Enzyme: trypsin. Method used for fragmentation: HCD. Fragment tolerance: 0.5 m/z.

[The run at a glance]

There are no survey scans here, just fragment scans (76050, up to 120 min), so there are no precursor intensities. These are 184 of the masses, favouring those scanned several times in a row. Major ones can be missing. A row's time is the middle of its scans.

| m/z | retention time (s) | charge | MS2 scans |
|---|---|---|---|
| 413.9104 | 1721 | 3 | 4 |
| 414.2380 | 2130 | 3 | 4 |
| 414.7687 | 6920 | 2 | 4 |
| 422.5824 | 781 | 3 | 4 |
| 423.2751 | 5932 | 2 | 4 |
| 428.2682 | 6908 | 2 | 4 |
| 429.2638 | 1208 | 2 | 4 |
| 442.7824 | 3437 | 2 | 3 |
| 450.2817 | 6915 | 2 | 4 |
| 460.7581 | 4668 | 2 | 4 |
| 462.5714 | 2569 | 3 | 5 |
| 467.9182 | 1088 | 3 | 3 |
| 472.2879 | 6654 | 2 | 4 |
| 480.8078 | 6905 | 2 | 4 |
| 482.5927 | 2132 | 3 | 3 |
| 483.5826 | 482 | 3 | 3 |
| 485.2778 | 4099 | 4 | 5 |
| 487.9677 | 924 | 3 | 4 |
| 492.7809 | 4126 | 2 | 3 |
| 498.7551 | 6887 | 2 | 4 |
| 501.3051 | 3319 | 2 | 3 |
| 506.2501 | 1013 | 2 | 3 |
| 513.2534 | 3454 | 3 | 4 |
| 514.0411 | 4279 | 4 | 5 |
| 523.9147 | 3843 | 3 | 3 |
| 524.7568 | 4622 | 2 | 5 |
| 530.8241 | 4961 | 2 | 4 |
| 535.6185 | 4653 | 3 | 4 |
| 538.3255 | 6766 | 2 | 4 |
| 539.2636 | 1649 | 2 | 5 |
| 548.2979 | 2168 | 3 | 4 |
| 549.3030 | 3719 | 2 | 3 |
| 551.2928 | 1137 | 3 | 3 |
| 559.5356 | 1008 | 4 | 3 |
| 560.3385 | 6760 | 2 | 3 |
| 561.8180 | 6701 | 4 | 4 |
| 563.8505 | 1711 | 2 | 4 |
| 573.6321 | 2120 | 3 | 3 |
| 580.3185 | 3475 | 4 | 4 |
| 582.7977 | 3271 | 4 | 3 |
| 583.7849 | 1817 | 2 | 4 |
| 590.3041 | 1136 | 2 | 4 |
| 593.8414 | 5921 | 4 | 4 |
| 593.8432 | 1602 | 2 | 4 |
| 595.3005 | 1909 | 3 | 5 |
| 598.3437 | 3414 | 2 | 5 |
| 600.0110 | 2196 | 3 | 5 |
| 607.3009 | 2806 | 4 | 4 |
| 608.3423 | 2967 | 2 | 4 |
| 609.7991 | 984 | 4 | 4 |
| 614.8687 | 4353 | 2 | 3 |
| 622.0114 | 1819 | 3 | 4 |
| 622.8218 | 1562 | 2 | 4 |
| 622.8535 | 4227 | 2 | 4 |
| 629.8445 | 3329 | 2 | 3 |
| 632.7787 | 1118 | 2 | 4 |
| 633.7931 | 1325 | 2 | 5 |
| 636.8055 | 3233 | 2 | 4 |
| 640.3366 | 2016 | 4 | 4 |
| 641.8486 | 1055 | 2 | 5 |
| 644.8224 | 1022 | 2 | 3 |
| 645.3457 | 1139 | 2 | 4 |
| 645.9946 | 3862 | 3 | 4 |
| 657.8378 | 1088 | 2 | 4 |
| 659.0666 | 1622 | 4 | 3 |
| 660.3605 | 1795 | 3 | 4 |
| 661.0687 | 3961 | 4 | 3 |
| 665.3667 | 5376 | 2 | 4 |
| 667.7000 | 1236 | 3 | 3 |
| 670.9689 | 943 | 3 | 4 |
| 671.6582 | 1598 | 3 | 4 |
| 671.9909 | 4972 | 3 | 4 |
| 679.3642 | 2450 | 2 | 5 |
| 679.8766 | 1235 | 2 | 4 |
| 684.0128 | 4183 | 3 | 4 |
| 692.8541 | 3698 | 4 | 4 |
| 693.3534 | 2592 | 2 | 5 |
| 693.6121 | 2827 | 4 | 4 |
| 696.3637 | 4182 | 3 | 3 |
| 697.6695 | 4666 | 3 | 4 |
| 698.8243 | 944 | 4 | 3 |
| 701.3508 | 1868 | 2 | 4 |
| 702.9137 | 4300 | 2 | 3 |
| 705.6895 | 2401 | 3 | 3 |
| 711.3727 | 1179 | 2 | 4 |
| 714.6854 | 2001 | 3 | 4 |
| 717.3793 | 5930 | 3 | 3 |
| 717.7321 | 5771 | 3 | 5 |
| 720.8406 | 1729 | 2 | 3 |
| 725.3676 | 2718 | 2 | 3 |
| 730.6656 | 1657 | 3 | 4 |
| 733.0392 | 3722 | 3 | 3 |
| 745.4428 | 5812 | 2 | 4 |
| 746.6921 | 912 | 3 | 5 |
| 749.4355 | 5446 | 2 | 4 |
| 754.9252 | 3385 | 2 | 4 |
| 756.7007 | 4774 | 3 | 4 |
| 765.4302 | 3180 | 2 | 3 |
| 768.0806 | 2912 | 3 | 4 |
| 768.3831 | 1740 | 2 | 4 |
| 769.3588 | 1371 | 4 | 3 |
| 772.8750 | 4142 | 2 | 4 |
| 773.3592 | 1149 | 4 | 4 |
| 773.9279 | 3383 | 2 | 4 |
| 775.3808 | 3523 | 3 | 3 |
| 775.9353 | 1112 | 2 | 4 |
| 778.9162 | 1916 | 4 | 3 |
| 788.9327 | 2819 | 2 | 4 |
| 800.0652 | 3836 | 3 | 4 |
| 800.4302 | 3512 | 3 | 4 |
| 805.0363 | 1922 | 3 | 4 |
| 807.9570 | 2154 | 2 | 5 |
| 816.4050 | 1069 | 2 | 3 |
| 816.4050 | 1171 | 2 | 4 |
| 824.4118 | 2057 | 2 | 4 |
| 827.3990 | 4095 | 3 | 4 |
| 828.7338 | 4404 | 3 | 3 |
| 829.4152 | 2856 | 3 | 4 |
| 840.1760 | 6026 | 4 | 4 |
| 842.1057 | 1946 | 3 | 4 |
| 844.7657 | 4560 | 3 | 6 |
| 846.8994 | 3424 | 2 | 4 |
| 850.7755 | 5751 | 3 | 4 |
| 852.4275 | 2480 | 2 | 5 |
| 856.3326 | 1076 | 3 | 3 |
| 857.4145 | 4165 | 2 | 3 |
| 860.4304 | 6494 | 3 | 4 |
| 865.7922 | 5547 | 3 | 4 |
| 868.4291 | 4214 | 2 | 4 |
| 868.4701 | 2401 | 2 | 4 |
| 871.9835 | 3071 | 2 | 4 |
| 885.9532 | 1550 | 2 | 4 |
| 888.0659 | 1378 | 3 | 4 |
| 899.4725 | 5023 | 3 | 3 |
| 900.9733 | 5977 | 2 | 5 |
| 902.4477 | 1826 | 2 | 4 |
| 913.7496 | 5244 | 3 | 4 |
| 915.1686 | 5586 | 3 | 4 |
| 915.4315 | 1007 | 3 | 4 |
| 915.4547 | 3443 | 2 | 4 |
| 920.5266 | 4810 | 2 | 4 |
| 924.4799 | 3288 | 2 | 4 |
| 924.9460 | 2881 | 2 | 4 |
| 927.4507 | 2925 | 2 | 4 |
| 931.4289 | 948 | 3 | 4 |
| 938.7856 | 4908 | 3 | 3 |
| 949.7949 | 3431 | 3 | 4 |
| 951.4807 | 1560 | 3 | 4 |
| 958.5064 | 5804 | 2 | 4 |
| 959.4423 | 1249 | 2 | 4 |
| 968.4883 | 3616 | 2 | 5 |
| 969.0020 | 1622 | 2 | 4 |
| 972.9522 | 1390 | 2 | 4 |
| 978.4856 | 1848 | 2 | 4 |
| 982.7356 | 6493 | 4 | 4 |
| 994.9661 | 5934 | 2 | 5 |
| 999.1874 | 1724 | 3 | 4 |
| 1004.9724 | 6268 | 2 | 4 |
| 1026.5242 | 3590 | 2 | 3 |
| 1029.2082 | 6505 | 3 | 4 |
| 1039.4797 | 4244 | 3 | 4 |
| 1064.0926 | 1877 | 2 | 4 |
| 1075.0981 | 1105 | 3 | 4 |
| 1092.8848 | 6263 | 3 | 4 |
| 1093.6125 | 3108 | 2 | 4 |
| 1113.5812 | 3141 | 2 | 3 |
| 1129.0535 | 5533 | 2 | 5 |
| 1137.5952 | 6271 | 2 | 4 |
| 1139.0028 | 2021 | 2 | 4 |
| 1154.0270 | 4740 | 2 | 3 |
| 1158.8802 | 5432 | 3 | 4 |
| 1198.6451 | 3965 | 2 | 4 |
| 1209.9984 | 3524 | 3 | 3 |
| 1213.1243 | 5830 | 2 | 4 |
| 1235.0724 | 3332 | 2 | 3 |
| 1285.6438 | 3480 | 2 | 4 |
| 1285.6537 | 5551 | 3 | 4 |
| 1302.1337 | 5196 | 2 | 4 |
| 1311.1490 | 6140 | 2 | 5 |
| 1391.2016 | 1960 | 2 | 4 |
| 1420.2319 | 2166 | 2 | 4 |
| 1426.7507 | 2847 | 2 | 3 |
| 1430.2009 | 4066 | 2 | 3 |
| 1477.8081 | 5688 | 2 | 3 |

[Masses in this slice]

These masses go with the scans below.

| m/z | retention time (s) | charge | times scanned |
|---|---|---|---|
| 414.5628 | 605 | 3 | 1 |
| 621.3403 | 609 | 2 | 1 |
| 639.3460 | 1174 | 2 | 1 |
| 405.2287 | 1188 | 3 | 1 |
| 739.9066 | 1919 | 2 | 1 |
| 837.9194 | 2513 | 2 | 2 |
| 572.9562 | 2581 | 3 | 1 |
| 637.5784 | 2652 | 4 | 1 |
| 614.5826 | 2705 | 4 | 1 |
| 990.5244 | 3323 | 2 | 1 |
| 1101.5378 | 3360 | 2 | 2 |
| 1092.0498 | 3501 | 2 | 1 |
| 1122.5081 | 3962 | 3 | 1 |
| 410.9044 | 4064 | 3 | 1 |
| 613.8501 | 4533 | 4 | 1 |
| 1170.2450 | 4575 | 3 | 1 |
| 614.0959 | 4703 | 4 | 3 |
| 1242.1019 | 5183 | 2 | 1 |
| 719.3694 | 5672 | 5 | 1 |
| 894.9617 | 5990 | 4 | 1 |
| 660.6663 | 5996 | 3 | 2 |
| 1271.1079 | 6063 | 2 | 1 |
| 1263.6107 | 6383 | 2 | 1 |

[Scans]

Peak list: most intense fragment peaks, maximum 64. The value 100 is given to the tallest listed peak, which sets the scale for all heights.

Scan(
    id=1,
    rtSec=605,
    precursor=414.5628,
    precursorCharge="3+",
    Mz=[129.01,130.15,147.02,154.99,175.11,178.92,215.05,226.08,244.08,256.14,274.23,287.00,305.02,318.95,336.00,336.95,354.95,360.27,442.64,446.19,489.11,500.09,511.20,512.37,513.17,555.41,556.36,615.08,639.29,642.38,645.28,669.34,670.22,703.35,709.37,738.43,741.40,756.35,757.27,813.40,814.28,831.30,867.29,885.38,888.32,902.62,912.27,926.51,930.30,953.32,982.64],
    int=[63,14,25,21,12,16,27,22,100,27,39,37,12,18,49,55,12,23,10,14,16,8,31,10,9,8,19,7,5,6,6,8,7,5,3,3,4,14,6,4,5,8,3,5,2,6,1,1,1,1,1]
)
Labelled peaks:
147.02 y_1 +K
244.08 y_2 +P
511.20 y_5 +PGL
256.14 y_5^2
669.34 y_7 +AS
756.35 y_8 +S
442.64 y_9^2 +K
287.00 b_5^2
885.38 b_9
129.01 y_1-H2O
738.43 y_8-H2O
215.05 a_2
226.08 y_2-H2O or b_2-NH3
500.09 y_10^2 or b_10^2
512.37 y_5 isotope
757.27 y_8 isotope
Candidates, best first:
* LEDKSASPGLPK - 0.99

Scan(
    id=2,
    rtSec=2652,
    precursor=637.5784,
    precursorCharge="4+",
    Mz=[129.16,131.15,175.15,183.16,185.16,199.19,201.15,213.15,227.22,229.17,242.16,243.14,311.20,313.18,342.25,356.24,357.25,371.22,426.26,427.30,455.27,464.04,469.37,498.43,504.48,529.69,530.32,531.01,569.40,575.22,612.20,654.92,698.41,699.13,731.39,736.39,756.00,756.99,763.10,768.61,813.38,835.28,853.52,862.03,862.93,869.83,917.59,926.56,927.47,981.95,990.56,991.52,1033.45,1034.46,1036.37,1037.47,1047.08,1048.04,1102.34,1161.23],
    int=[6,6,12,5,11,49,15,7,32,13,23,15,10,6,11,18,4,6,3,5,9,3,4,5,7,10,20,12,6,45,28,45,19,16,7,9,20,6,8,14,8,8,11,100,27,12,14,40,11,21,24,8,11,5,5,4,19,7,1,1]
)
Labelled peaks:
175.15 y_1 +R
311.20 y_4^2 +LYK[Acetyl]
736.39 y_5 +D
699.13 y_11^2
756.00 y_12^2 +N
504.48 y_12^3
813.38 y_13^2 +D
862.03 y_14^2 +P
575.22 y_14^3
926.56 y_15^2 +E
990.56 y_16^2 +Q
1047.08 y_17^2 +L
731.39 y_18^3 +V
227.22 b_2 +IL
356.24 b_3 +E
455.27 b_4 +V
763.10 b_13^2
917.59 y_15-H2O^2
654.92 y_16-H2O^3
199.19 a_2
427.30 a_4
357.25 b_3 isotope
Candidates, best first:
* ILEVLQEPDNHHVSAEDLYK[Acetyl]R - 0.70

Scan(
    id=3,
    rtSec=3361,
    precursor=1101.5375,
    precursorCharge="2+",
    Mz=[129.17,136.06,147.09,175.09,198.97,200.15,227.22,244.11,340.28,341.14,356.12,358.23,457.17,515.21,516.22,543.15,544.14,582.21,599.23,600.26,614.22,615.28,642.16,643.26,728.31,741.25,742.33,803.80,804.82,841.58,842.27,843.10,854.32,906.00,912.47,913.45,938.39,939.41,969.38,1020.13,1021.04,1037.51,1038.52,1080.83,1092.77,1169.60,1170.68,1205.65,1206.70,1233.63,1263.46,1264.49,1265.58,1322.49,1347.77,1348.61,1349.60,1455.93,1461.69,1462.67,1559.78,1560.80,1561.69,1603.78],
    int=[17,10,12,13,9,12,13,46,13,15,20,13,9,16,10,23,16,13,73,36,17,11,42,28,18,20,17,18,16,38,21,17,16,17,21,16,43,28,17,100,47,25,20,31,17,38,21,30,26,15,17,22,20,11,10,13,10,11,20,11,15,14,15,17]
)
Labelled peaks: nothing assigned
Candidates, best first: not identified

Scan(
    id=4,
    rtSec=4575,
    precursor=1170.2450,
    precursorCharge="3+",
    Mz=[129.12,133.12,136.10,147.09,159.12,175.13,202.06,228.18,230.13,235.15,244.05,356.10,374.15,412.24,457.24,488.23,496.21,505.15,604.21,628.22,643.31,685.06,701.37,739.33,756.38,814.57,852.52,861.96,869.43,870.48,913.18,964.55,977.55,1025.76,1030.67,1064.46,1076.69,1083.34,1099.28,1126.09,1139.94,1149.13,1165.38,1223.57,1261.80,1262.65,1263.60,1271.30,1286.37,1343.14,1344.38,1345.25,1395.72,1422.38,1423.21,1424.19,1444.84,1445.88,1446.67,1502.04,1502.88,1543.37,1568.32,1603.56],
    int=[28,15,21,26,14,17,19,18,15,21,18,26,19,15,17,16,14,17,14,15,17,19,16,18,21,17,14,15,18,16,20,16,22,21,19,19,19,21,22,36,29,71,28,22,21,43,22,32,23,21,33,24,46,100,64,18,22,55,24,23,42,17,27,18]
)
Labelled peaks:
147.09 y_1 +K
1099.28 y_9
628.22 y_10^2 +R
913.18 y_15^2
1149.13 y_19^2
1344.38 y_22^2 +FNE
1444.84 y_24^2 +TT
1502.04 y_25^2 +L
202.06 b_2 +NS
374.15 b_4 +TA
505.15 b_5 +M
1126.09 b_20^2
1139.94 y_19-H2O^2
356.10 b_4-H2O
Candidates, best first:
* NSTAMLTTFNEVNMKPIMDLRKQYGEAFEK picked at isotope +2 - 0.50
* NSTAMLTTFN[Deamidated]EVNMKPIMDLRKQYGEAFEK picked at isotope +1 - 0.20
* NSTAMLTTFNEVN[Deamidated]MKPIMDLRKQYGEAFEK picked at isotope +1 - 0.10
* NSTAMLTTFNEVNMKPIMDLRKQ[Deamidated]YGEAFEK picked at isotope +1 - 0.10

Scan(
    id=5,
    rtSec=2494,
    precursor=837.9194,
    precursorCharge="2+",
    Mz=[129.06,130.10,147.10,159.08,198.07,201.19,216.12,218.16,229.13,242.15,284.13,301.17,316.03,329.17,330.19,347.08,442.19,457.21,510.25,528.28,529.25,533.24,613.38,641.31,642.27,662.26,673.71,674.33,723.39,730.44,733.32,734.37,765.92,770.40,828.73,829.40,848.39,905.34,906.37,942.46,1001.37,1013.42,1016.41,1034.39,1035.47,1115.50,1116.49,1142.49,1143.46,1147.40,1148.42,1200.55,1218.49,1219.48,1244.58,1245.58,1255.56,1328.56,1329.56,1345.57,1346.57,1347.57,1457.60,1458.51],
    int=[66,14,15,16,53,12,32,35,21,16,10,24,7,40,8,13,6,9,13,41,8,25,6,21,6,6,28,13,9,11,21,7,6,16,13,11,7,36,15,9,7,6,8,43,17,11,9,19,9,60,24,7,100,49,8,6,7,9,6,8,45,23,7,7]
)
Labelled peaks:
147.10 y_1 +K
218.16 y_2 +A
347.08 y_3 +E
533.24 y_4 +W
662.26 y_5 +E
733.32 y_6 +A
848.39 y_7 +D
905.34 y_8 +G
1034.39 y_9 +E
1147.40 y_10 +L
1218.49 y_11 +A
1346.57 y_12 +K
673.71 y_12^2
730.44 y_13^2 +L
765.92 y_14^2 +A
216.12 b_3 +GSA
329.17 b_4 +L
457.21 b_5 +K
528.28 b_6 +A
641.31 b_7 +L
770.40 b_8 +E
942.46 b_10 +GD
1013.42 b_11 +A
1142.49 b_12 +E
1328.56 b_13 +W
1457.60 b_14 +E
129.06 y_1-H2O
1016.41 y_9-H2O
1200.55 y_11-H2O
198.07 b_3-H2O
510.25 b_6-H2O
301.17 a_4
613.38 a_7
828.73 precursor-H2O^2
159.08 imm. W
529.25 b_6 isotope
642.27 b_7 isotope
734.37 y_6 isotope
906.37 y_8 isotope
1035.47 y_9 isotope
1143.46 b_12 isotope
1148.42 y_10 isotope
1219.48 y_11 isotope
1347.57 y_12 isotope
1458.51 b_14 isotope
Candidates, best first:
* GSALKALEGDAEWEAK - 0.99

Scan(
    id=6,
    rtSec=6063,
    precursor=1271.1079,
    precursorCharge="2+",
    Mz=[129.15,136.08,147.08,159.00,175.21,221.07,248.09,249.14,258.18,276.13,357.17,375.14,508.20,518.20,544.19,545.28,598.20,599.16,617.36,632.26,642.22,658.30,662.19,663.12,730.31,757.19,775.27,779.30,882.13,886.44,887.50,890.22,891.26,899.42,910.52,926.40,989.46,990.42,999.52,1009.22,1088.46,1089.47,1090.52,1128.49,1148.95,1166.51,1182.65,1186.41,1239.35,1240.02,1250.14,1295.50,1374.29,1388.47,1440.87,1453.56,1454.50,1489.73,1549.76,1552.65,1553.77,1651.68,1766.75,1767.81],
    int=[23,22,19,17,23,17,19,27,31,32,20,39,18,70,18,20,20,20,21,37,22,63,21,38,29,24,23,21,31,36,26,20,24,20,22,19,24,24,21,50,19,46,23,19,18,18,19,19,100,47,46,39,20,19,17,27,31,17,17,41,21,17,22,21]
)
Labelled peaks:
147.08 y_1 +K
276.13 y_2 +E
375.14 y_3 +V
545.28 y_5 +GL
632.26 y_6 +S
779.30 y_7 +F
910.52 y_8 +M
1166.51 y_10 +QQ
1295.50 y_11 +E
1453.56 y_13 +SA
1552.65 y_14 +V
1651.68 y_15 +V
1766.75 y_16 +D
1009.22 y_18^2 +HL
662.19 b_5
775.27 b_6 +L
890.22 b_7 +D
989.46 b_8 +V
1088.46 b_9 +V
882.13 b_15^2
357.17 y_3-H2O
757.19 b_6-H2O
136.08 imm. Y
1553.77 y_14 isotope
1767.81 y_16 isotope
Candidates, best first:
* [Acetyl]-AM[Oxidation]TYHLDVVSAEQQMFSGLVEK - 0.99

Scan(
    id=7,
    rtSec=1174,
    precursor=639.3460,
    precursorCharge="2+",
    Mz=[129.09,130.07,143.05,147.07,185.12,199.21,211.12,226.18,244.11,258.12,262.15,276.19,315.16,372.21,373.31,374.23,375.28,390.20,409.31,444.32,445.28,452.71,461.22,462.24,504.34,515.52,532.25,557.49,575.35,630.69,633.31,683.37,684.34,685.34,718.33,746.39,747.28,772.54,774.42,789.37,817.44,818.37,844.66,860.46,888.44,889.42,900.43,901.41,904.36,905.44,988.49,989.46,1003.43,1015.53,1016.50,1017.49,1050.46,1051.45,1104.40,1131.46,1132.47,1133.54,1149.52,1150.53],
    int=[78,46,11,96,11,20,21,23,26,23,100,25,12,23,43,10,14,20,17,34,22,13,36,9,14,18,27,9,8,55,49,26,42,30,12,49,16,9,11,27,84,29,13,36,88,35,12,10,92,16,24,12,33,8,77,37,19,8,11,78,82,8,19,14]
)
Labelled peaks:
147.07 y_1 +K
262.15 y_2 +D
390.20 y_3 +Q
461.22 y_4 +A
532.25 y_5 +A
774.42 y_7 +EL
444.32 y_8^2 +L
1050.46 y_9 +Y
504.34 b_4
633.31 b_5 +E
746.39 b_6 +L
817.44 b_7 +A
409.31 b_7^2
888.44 b_8 +A
1016.50 b_9 +Q
1131.46 b_10 +D
129.09 y_1-H2O
244.11 y_2-H2O
372.21 y_3-H2O
211.12 b_2-NH3
988.49 a_9
630.69 precursor-H2O^2
462.24 y_4 isotope
747.28 b_6 isotope
818.37 b_7 isotope
889.42 b_8 isotope
1017.49 b_9 isotope
1051.45 y_9 isotope
Candidates, best first:
* ARYLELAAQDK - 0.99

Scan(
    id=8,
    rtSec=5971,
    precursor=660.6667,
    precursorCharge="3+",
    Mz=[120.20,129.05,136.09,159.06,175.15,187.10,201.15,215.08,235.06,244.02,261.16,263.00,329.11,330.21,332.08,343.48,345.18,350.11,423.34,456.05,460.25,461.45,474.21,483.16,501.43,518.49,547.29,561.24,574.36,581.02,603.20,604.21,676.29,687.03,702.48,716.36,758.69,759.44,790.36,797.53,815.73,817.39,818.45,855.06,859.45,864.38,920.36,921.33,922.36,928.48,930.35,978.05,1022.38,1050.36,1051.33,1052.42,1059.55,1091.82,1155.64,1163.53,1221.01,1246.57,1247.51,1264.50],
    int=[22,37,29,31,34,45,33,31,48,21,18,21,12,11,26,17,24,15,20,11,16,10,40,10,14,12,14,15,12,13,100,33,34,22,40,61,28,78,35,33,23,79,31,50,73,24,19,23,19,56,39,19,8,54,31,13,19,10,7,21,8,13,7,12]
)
Labelled peaks:
175.15 y_1 +R
345.18 y_3 +AV
474.21 y_4 +E
603.20 y_5 +E
716.36 y_6 +L
817.39 y_7 +T
930.35 y_8 +L
1059.55 y_9 +E
129.05 b_2 +GA
244.02 b_3 +D
676.29 b_6 +LRY
790.36 b_7 +N
921.33 b_8 +M
1050.36 b_9 +E
1163.53 b_10 +L
1264.50 b_11 +T
1246.57 b_11-H2O
329.11 a_4
136.09 imm. Y
604.21 y_5 isotope
1051.33 b_9 isotope
Candidates, best first:
* GADLRYNMELTLEEAVR - 0.99

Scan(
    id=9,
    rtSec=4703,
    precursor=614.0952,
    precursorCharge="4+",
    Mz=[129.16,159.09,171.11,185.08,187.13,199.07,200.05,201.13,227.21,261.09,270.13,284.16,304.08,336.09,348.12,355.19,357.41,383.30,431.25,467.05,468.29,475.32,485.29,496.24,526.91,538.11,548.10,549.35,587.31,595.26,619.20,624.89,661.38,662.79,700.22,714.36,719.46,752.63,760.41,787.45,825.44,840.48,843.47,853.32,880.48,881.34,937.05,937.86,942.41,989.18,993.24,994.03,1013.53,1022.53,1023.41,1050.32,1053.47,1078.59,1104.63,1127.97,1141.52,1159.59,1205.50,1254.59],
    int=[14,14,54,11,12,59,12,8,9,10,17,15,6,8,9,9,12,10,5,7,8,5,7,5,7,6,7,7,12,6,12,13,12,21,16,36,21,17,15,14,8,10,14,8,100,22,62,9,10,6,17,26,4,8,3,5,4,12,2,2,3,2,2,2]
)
Labelled peaks:
304.08 y_2 +ER
548.10 y_4 +DE
619.20 y_5 +A
1205.50 y_10
787.45 y_13^2 +VIR
587.31 y_15^3 +GE
937.05 y_16^2 +L
662.79 y_17^3 +L
1050.32 y_18^2 +L
1078.59 y_19^2 +G
719.46 y_19^3
752.63 y_20^3 +V
199.07 b_2 +VV
355.19 b_4 +VG
468.29 b_5 +L
624.89 b_12^2
760.41 b_21^3
171.11 a_2
270.13 a_3
880.48 b_9 or y_15^2
Candidates, best first:
* VVVGLLLGEVIRTN[Deamidated]ELKADEER - 0.85

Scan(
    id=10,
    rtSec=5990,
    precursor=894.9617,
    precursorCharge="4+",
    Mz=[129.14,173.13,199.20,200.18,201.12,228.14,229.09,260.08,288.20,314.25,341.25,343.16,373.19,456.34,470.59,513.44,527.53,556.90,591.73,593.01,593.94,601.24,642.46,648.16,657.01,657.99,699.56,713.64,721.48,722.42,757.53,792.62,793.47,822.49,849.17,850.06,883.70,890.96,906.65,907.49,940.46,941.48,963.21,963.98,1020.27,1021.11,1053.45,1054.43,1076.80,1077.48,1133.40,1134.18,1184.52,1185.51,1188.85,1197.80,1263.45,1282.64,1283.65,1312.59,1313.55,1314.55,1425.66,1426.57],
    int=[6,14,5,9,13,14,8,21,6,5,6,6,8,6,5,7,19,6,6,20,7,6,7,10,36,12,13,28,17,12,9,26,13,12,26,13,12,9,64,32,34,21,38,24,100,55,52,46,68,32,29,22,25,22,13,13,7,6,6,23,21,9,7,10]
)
Labelled peaks:
721.48 y_6
822.49 y_7 +T
1282.64 y_11
699.56 y_12^2 +D
849.17 y_15^2 +LAD
906.65 y_16^2 +D
963.21 y_17^2 +L
1020.27 y_18^2 +N
1076.80 y_19^2 +L
1133.40 y_20^2 +L
201.12 b_2 +SL
940.46 b_9
470.59 b_9^2
1053.45 b_10 +I
527.53 b_10^2
1184.52 b_11 +M
593.01 b_11^2
1312.59 b_12 +Q
657.01 b_12^2
1425.66 b_13 +L
713.64 b_13^2
883.70 b_16^2 +LNL
129.14 y_1-H2O
200.18 y_2-H2O
173.13 a_2
792.62 y_14^2 or y_21-H2O^3
941.48 b_9 isotope
1185.51 b_11 isotope
1283.65 y_11 isotope
Candidates, best first:
* SLIAGHMTEIMQLLNLDLADDSLMETPHRIAK - 0.99

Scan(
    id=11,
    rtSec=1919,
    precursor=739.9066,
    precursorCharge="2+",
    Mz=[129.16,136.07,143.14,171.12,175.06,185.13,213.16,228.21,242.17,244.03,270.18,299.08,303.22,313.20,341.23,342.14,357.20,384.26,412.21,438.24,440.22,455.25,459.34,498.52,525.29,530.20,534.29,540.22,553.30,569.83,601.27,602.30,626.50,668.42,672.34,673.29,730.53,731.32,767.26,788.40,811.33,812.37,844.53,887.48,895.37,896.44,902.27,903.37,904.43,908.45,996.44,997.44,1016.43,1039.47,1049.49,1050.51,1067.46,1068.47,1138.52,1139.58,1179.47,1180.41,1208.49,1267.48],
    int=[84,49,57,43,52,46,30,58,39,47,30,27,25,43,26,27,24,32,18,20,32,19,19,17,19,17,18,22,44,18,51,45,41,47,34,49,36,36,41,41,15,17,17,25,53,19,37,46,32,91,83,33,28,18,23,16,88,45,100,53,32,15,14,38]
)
Labelled peaks:
175.06 y_1 +R
303.22 y_2 +Q
440.22 y_3 +H
553.30 y_4 +I
668.42 y_5 +D
767.26 y_6 +V
895.37 y_7 +Q
996.44 y_8 +T
1067.46 y_9 +A
534.29 y_9^2
1138.52 y_10 +A
569.83 y_10^2
626.50 y_11^2 +L
171.12 b_2 +GI
228.21 b_3 +G
341.23 b_4 +L
412.21 b_5 +A
811.33 b_9
1039.47 b_11 +DI
1049.49 y_9-H2O
525.29 y_9-H2O^2
908.45 b_10-H2O
143.14 a_2
313.20 a_4
455.25 a_6
896.44 y_7 isotope
997.44 y_8 isotope
1068.47 y_9 isotope
1139.58 y_10 isotope
Candidates, best first:
* GIGLAATQVDIHQR - 0.99

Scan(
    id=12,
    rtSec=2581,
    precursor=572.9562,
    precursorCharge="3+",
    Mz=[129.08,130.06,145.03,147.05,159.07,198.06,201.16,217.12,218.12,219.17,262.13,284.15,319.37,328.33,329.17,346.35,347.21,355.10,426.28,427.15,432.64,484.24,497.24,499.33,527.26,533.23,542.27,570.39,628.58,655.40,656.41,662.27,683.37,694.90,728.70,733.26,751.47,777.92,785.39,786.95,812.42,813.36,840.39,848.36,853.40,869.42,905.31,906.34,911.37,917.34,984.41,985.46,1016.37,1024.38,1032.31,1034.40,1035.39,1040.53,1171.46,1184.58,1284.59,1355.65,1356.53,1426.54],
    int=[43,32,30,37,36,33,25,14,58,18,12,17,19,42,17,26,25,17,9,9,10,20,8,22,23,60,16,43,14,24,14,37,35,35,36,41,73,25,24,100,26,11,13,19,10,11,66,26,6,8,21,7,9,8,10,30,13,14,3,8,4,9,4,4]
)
Against scan 5, the neutral mass is about 42.02 Da heavier. Shared peaks include that scan's y_1, y_2, y_4, y_5, y_6, y_7, y_8 and y_9. Shifted by that mass: that scan's b_5 to 499.33, b_6 to 570.39, b_7 to 683.37, b_8 to 812.42, b_10 to 984.41.
Labelled peaks:
147.05 y_1 +K
218.12 y_2 +A
533.23 y_4 +WE
662.27 y_5 +E
733.26 y_6 +A
848.36 y_7 +D
905.31 y_8 +G
1034.40 y_9 +E
694.90 y_12^2 +K[Acetyl]AL
751.47 y_13^2 +L
786.95 y_14^2 +A
145.03 b_2 +GS
499.33 b_5 +ALK[Acetyl]
570.39 b_6 +A
683.37 b_7 +L
812.42 b_8 +E
869.42 b_9 +G
984.41 b_10 +D
1184.58 b_12 +AE
129.08 y_1-H2O
201.16 y_2-NH3
1016.37 y_9-H2O
198.06 b_3-H2O
426.28 b_9-H2O^2
542.27 a_6
655.40 a_7
484.24 b_10-NH3^2 or b_10-H2O^2
159.07 imm. W
813.36 b_8 isotope
906.34 y_8 isotope
985.46 b_10 isotope
1035.39 y_9 isotope
Candidates, best first:
* GSALK[Acetyl]ALEGDAEWEAK - 0.60

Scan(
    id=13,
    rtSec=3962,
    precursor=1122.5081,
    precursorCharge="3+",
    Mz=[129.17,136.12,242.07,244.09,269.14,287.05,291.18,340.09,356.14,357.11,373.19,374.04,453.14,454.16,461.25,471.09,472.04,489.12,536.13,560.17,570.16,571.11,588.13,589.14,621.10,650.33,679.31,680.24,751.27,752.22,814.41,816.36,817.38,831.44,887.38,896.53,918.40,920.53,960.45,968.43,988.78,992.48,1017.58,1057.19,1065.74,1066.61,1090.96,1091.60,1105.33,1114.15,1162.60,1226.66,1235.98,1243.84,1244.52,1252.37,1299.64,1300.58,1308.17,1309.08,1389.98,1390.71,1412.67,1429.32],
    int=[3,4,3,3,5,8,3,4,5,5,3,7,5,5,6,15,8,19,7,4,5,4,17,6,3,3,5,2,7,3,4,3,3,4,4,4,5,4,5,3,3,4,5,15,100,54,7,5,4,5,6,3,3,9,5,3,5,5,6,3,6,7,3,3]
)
Labelled peaks:
291.18 y_3 +GSK
461.25 y_5 +GL
679.31 y_7 +SM
816.36 y_8 +H
887.38 y_9 +A
1162.60 y_11 +FQ
1299.64 y_12 +H
650.33 y_12^2
1412.67 y_13 +L
814.41 y_15^2 +TN
1065.74 y_20^2
1243.84 y_23^2 +NEI
1308.17 y_24^2 +E
287.05 b_3 +[Formyl]-SGN
374.04 b_4 +S
489.12 b_5 +D
588.13 b_6 +V
751.27 b_7 +Y
920.53 b_17^2
129.17 y_1-H2O
1057.19 y_20-NH3^2
269.14 b_3-H2O
356.14 b_4-H2O
357.11 b_4-NH3
471.09 b_5-H2O
570.16 b_6-H2O
1105.33 b_10-H2O
560.17 a_6
136.12 imm. Y
589.14 b_6 isotope
680.24 y_7 isotope
752.22 b_7 isotope
1300.58 y_12 isotope
Candidates, best first:
* [Formyl]-SGNSDVYENEIPGGQYTNLHFQAHSMGLGSK - 0.85

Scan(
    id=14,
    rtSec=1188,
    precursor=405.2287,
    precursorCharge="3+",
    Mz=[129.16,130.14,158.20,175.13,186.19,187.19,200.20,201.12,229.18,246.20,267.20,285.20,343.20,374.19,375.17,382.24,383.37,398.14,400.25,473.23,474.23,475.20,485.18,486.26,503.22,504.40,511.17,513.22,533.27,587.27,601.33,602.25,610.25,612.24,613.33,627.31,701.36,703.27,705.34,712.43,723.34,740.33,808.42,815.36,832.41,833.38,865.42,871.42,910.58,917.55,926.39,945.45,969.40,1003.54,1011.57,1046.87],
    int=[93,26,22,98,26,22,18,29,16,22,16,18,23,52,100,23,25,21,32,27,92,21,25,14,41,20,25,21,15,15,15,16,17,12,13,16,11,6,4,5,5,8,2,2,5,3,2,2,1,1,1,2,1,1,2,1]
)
Labelled peaks: nothing assigned
Candidates, best first: no peptide assigned

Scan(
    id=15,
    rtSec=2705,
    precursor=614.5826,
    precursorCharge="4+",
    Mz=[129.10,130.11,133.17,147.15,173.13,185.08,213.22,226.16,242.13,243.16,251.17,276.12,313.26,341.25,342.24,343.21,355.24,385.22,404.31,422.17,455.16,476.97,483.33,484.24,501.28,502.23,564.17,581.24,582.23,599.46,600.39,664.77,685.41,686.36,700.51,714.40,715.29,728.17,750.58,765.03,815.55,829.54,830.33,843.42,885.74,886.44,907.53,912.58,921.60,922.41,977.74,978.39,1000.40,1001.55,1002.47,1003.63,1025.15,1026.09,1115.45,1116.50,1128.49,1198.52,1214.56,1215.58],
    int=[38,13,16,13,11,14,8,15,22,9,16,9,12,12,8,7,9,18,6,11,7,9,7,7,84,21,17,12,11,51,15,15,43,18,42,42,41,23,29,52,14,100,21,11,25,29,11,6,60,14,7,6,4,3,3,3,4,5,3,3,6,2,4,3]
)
Labelled peaks:
147.15 y_1 +K
714.40 y_6
843.42 y_7 +E
422.17 y_7^2
885.74 y_16^2
700.51 y_19^3 +LKS
599.46 b_5
977.74 b_18^2
129.10 y_1-H2O
242.13 y_2-H2O
484.24 y_4-H2O
341.25 b_3-NH3
581.24 b_5-H2O
600.39 b_5 isotope
Candidates, best first:
* IN[Deamidated]ELKSVQNDSQALAEVLNQLK - 0.25
* INELKSVQNDSQ[Deamidated]ALAEVLNQLK - 0.25
* INELKSVQN[Deamidated]DSQALAEVLNQLK - 0.15

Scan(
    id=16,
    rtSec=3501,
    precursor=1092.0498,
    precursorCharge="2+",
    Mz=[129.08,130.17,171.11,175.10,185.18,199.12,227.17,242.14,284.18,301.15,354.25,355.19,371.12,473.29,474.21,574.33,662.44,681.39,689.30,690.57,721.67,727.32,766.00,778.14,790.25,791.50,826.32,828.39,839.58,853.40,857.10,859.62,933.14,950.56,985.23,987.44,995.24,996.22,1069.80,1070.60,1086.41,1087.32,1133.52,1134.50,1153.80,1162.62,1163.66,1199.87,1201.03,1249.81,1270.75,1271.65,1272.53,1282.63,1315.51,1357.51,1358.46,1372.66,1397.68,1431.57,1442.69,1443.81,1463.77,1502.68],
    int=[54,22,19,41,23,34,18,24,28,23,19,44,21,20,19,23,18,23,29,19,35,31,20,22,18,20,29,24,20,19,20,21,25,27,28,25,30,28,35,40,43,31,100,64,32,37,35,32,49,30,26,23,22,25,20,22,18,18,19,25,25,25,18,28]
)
Labelled peaks:
574.33 y_5
689.30 y_6 +N[Deamidated]
826.32 y_7 +H
1086.41 y_9 +PY
1431.57 y_12 +SEE
1502.68 y_13 +A
185.18 b_2 +AL
284.18 b_3 +V
355.19 b_4 +A
681.39 b_7 +VNL
839.58 b_9 +AS
129.08 y_1-H2O
950.56 y_17^2 or b_10-H2O
1087.32 y_9 isotope
Candidates, best first:
* ALVAVNLASEEPYHN[Deamidated]ALNEK - 0.95

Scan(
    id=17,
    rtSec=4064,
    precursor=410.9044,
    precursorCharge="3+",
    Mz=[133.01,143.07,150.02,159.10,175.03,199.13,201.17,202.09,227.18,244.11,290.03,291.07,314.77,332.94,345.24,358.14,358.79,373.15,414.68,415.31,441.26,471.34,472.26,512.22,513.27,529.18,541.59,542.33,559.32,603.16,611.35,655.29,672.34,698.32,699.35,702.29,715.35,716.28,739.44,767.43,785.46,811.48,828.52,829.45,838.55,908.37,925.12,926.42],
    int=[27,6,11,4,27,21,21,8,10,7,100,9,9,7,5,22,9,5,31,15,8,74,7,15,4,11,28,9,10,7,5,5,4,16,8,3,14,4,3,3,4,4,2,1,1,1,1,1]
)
Labelled peaks:
175.03 y_1 +R
603.16 y_5
358.79 y_6^2 +L
314.77 b_6^2
715.35 b_7 +S
358.14 b_7^2
828.52 b_8 +L
414.68 b_8^2
529.18 b_10^2 +GK[Carbamyl]
541.59 y_10-H2O^2
611.35 b_6-NH3
698.32 b_7-NH3 or y_6-H2O
716.28 b_7 isotope
Candidates, best first:
* MVGNLLSLGK[Carbamyl]R - 0.85
* LMNRLSLANAK - 0.05

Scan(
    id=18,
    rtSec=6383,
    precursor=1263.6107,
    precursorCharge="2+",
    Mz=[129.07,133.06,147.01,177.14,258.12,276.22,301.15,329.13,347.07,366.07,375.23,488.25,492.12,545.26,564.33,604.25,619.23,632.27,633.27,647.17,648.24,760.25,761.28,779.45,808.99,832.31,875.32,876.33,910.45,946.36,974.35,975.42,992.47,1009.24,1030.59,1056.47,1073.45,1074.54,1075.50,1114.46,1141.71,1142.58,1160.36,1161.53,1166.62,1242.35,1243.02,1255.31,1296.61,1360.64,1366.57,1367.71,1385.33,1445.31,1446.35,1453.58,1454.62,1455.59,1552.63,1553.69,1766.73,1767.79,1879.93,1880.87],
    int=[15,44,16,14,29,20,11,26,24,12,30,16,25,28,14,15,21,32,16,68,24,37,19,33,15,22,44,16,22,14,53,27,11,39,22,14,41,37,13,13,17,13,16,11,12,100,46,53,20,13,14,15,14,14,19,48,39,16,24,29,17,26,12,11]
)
Relative to scan 6, this peptide measures about 14.99 Da lighter. The peaks in common include scan 6's y_6, y_7, y_8, y_10, y_13, y_14, y_16 and y_18^2. Shifted by that mass: scan 6's b_5 to 647.17, b_6 to 760.25, b_7 to 875.32, b_8 to 974.35, b_9 to 1073.45.
Labelled peaks:
147.01 y_1 +K
276.22 y_2 +E
375.23 y_3 +V
488.25 y_4 +L
545.26 y_5 +G
632.27 y_6 +S
779.45 y_7 +F
910.45 y_8 +M
1166.62 y_10 +QQ
1366.57 y_12 +AE
1453.58 y_13 +S
1552.63 y_14 +V
1766.73 y_16 +DV
1879.93 y_17 +L
1009.24 y_18^2 +H
347.07 b_3 +[Carbamyl]-AMT
647.17 b_5 +YH
760.25 b_6 +L
875.32 b_7 +D
974.35 b_8 +V
1073.45 b_9 +V
1160.36 b_10 +S
1360.64 b_12 +AE
808.99 b_14^2 +QQ
129.07 y_1-H2O
258.12 y_2-H2O
329.13 b_3-H2O
492.12 b_4-H2O
619.23 a_5
946.36 a_8
633.27 y_6 isotope
648.24 b_5 isotope
761.28 b_6 isotope
876.33 b_7 isotope
975.42 b_8 isotope
1161.53 b_10 isotope
1454.62 y_13 isotope
1553.69 y_14 isotope
1880.87 y_17 isotope
Candidates, best first:
* [Carbamyl]-AMTYHLDVVSAEQQMFSGLVEK - 0.80

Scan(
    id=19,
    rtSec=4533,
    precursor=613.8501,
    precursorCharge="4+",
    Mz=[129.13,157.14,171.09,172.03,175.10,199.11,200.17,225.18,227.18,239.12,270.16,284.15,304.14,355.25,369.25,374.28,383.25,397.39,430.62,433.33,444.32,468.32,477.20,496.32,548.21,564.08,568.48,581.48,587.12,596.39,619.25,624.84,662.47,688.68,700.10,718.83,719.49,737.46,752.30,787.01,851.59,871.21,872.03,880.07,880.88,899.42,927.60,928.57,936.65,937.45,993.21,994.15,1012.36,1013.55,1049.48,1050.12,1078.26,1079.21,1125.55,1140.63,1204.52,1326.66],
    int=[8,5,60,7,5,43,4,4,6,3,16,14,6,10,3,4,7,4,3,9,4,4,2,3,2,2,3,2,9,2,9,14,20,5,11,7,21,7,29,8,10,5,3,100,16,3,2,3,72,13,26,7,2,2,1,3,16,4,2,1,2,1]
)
Relative to scan 9, this peptide measures about 0.98 Da lighter. The peaks in common include scan 9's y_5, y_13^2, y_15^3, y_16^2, y_17^3, y_19^2, y_19^3 and y_20^3.
Labelled peaks:
175.10 y_1 +R
304.14 y_2 +E
433.33 y_3 +E
548.21 y_4 +D
619.25 y_5 +A
374.28 y_6^2 +K
1204.52 y_10
737.46 y_12^2 +IR
787.01 y_13^2 +V
851.59 y_14^2 +E
880.07 y_15^2 +G
587.12 y_15^3
936.65 y_16^2 +L
993.21 y_17^2 +L
662.47 y_17^3
700.10 y_18^3 +L
1078.26 y_19^2 +G
719.49 y_19^3
752.30 y_20^3 +V
199.11 b_2 +VV
355.25 b_4 +VG
468.32 b_5 +L
581.48 b_6 +L
157.14 y_1-H2O
927.60 y_16-H2O^2
171.09 a_2
270.16 a_3
624.84 b_12^2 or y_16^3
Candidates, best first:
* VVVGLLLGEVIRTNELKADEER - 0.99

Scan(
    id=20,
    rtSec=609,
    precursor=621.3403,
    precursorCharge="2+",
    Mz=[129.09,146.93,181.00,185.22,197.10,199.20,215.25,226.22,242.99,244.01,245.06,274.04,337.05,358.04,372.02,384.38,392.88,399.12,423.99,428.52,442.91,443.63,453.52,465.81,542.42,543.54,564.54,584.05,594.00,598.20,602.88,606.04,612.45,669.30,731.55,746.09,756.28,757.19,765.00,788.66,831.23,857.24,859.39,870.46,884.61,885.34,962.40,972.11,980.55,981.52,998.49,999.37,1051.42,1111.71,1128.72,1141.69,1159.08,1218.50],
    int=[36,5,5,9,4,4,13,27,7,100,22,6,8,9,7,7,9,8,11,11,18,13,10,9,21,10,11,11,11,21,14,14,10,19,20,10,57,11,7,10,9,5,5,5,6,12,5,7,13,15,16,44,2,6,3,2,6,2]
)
Same neutral mass as scan 1, at another charge and at about the same time. Recurring here: scan 1's b_9, y_1, y_2, y_7, y_8 and y_9^2.
Labelled peaks:
146.93 y_1 +K
244.01 y_2 +P
598.20 y_6
669.30 y_7 +A
756.28 y_8 +S
442.91 y_9^2 +K
999.37 y_10 +D
242.99 b_2 +LE
358.04 b_3 +D
885.34 b_9
998.49 b_10 +L
129.09 y_1-H2O
857.24 a_9
981.52 y_10-H2O or b_10-NH3
612.45 precursor-H2O^2
757.19 y_8 isotope
Candidates, best first:
* LEDKSASPGLPK - 0.99

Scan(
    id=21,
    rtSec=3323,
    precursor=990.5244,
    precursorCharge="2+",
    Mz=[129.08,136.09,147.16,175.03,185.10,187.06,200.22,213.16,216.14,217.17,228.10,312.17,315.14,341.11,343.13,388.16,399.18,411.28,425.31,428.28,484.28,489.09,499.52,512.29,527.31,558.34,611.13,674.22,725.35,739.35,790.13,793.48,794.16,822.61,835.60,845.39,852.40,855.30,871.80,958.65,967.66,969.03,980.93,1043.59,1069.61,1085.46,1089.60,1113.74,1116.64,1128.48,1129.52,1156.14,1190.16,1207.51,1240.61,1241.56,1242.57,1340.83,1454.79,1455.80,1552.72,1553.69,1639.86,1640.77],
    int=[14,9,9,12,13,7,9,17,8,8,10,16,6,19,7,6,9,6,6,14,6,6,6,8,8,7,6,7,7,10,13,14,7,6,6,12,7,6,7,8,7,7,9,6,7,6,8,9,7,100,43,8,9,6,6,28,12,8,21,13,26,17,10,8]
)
Labelled peaks:
558.34 y_6
845.39 y_9 +SEA
1128.48 y_12 +PAD
1241.56 y_13 +I
1340.83 y_14 +V
1552.72 y_16 +PD
1639.86 y_17 +S
213.16 b_2 +IV
341.11 b_3 +Q
428.28 b_4 +S
739.35 b_7 +PDV
852.40 b_8 +I
484.28 y_5-NH3
411.28 b_4-NH3
185.10 a_2 or y_2-H2O
1129.52 y_12 isotope
1242.57 y_13 isotope
1553.69 y_16 isotope
1640.77 y_17 isotope
Candidates, best first:
* IVQSPDVIPADSEAGRAALA - 0.90

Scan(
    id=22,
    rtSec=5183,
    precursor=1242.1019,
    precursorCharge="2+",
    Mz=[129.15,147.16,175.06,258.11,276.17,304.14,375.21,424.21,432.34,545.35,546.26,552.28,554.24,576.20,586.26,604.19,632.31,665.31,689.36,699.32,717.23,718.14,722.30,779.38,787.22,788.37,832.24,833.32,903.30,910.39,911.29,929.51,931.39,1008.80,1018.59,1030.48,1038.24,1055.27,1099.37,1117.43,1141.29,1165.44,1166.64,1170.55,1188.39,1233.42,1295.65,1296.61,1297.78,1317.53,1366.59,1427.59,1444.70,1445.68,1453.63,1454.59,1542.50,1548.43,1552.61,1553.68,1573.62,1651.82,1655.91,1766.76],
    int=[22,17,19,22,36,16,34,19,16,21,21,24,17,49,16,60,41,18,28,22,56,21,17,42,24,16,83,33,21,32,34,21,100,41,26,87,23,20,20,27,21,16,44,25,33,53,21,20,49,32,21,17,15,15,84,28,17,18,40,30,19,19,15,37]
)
Relative to scan 6, the neutral mass is about 58.01 Da lighter. The peaks in common include scan 6's y_8, y_10, y_11, y_13, y_14, y_15, y_16 and y_18^2. Moved by the same mass: scan 6's b_5 to 604.19, b_6 to 717.23, b_7 to 832.24, b_8 to 931.39, b_9 to 1030.48.
Labelled peaks:
147.16 y_1 +K
375.21 y_3 +VE
545.35 y_5 +GL
632.31 y_6 +S
779.38 y_7 +F
910.39 y_8 +M
1166.64 y_10 +QQ
1295.65 y_11 +E
1366.59 y_12 +A
1453.63 y_13 +S
1552.61 y_14 +V
1651.82 y_15 +V
1766.76 y_16 +D
1008.80 y_18^2 +HL
1141.29 y_20^2 +TY
304.14 b_3 +AMT
604.19 b_5 +YH
717.23 b_6 +L
832.24 b_7 +D
931.39 b_8 +V
1030.48 b_9 +V
1117.43 b_10 +S
1188.39 b_11 +A
1317.53 b_12 +E
1573.62 b_14 +QQ
258.11 y_2-H2O
586.26 b_5-H2O
699.32 b_6-H2O
1099.37 b_10-H2O
1170.55 b_11-H2O
1427.59 b_13-H2O
175.06 a_2
576.20 a_5
689.36 a_6
903.30 a_8
276.17 y_2 or a_3
1233.42 precursor-H2O^2
718.14 b_6 isotope
833.32 b_7 isotope
1296.61 y_11 isotope
1454.59 y_13 isotope
1553.68 y_14 isotope
Candidates, best first:
* AMTYHLDVVSAEQQMFSGLVEK - 0.99

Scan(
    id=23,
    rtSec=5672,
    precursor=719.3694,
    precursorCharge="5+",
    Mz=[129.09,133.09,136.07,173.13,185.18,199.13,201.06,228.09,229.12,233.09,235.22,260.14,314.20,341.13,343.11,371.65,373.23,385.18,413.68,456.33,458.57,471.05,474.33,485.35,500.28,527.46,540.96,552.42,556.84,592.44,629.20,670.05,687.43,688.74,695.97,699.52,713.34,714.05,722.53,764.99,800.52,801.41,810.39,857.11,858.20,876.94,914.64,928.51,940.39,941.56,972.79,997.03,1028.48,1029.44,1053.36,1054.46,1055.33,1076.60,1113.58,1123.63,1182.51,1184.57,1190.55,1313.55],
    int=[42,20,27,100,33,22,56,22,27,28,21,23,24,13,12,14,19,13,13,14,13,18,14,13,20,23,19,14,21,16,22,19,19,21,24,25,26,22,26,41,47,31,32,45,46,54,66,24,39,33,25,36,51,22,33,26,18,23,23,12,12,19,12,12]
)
Against scan 10, the neutral mass is about 15.99 Da heavier. Recurring here: scan 10's b_2, b_9, b_10, b_10^2, b_11 and b_13^2. Shifted by that mass, divided by the ion's charge: scan 10's y_15^2 to 857.11, y_16^2 to 914.64, y_18^2 to 1028.48.
Labelled peaks:
764.99 y_13^2
800.52 y_14^2 +A
857.11 y_15^2 +L
914.64 y_16^2 +D
1028.48 y_18^2 +NL
201.06 b_2 +SL
314.20 b_3 +I
385.18 b_4 +A
940.39 b_9
1053.36 b_10 +I
527.46 b_10^2
1184.57 b_11 +M
713.34 b_13^2 +QL
129.09 y_1-H2O
1182.51 b_22-H2O^2
173.13 a_2
1054.46 b_10 isotope
Candidates, best first:
* SLIAGHMTEIMQLLNLDLADDSLM[Oxidation]ETPHRIAK - 0.90

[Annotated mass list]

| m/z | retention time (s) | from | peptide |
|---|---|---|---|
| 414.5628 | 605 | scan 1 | LEDKSASPGLPK |
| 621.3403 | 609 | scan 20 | LEDKSASPGLPK |
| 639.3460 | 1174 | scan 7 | ARYLELAAQDK |
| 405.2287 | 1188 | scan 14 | unassigned |
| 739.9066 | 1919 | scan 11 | GIGLAATQVDIHQR |
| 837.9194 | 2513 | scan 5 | GSALKALEGDAEWEAK |
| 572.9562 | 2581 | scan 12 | GSALK[Acetyl]ALEGDAEWEAK (uncertain) |
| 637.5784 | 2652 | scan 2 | ILEVLQEPDNHHVSAEDLYK[Acetyl]R (uncertain) |
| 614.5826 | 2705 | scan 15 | IN[Deamidated]ELKSVQNDSQALAEVLNQLK (only a guess) |
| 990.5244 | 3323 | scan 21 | IVQSPDVIPADSEAGRAALA |
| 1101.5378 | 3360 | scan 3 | unassigned |
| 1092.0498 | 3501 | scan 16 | ALVAVNLASEEPYHN[Deamidated]ALNEK |
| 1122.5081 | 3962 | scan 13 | [Formyl]-SGNSDVYENEIPGGQYTNLHFQAHSMGLGSK |
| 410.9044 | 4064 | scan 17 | MVGNLLSLGK[Carbamyl]R |
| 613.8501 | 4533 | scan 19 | VVVGLLLGEVIRTNELKADEER |
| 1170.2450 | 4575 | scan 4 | NSTAMLTTFNEVNMKPIMDLRKQYGEAFEK picked at isotope +2 (uncertain) |
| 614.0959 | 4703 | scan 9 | VVVGLLLGEVIRTN[Deamidated]ELKADEER |
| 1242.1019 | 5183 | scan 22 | AMTYHLDVVSAEQQMFSGLVEK |
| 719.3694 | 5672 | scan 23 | SLIAGHMTEIMQLLNLDLADDSLM[Oxidation]ETPHRIAK |
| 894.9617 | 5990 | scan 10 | SLIAGHMTEIMQLLNLDLADDSLMETPHRIAK |
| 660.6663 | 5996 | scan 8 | GADLRYNMELTLEEAVR |
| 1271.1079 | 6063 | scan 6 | [Acetyl]-AM[Oxidation]TYHLDVVSAEQQMFSGLVEK |
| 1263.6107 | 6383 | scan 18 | [Carbamyl]-AMTYHLDVVSAEQQMFSGLVEK (uncertain) |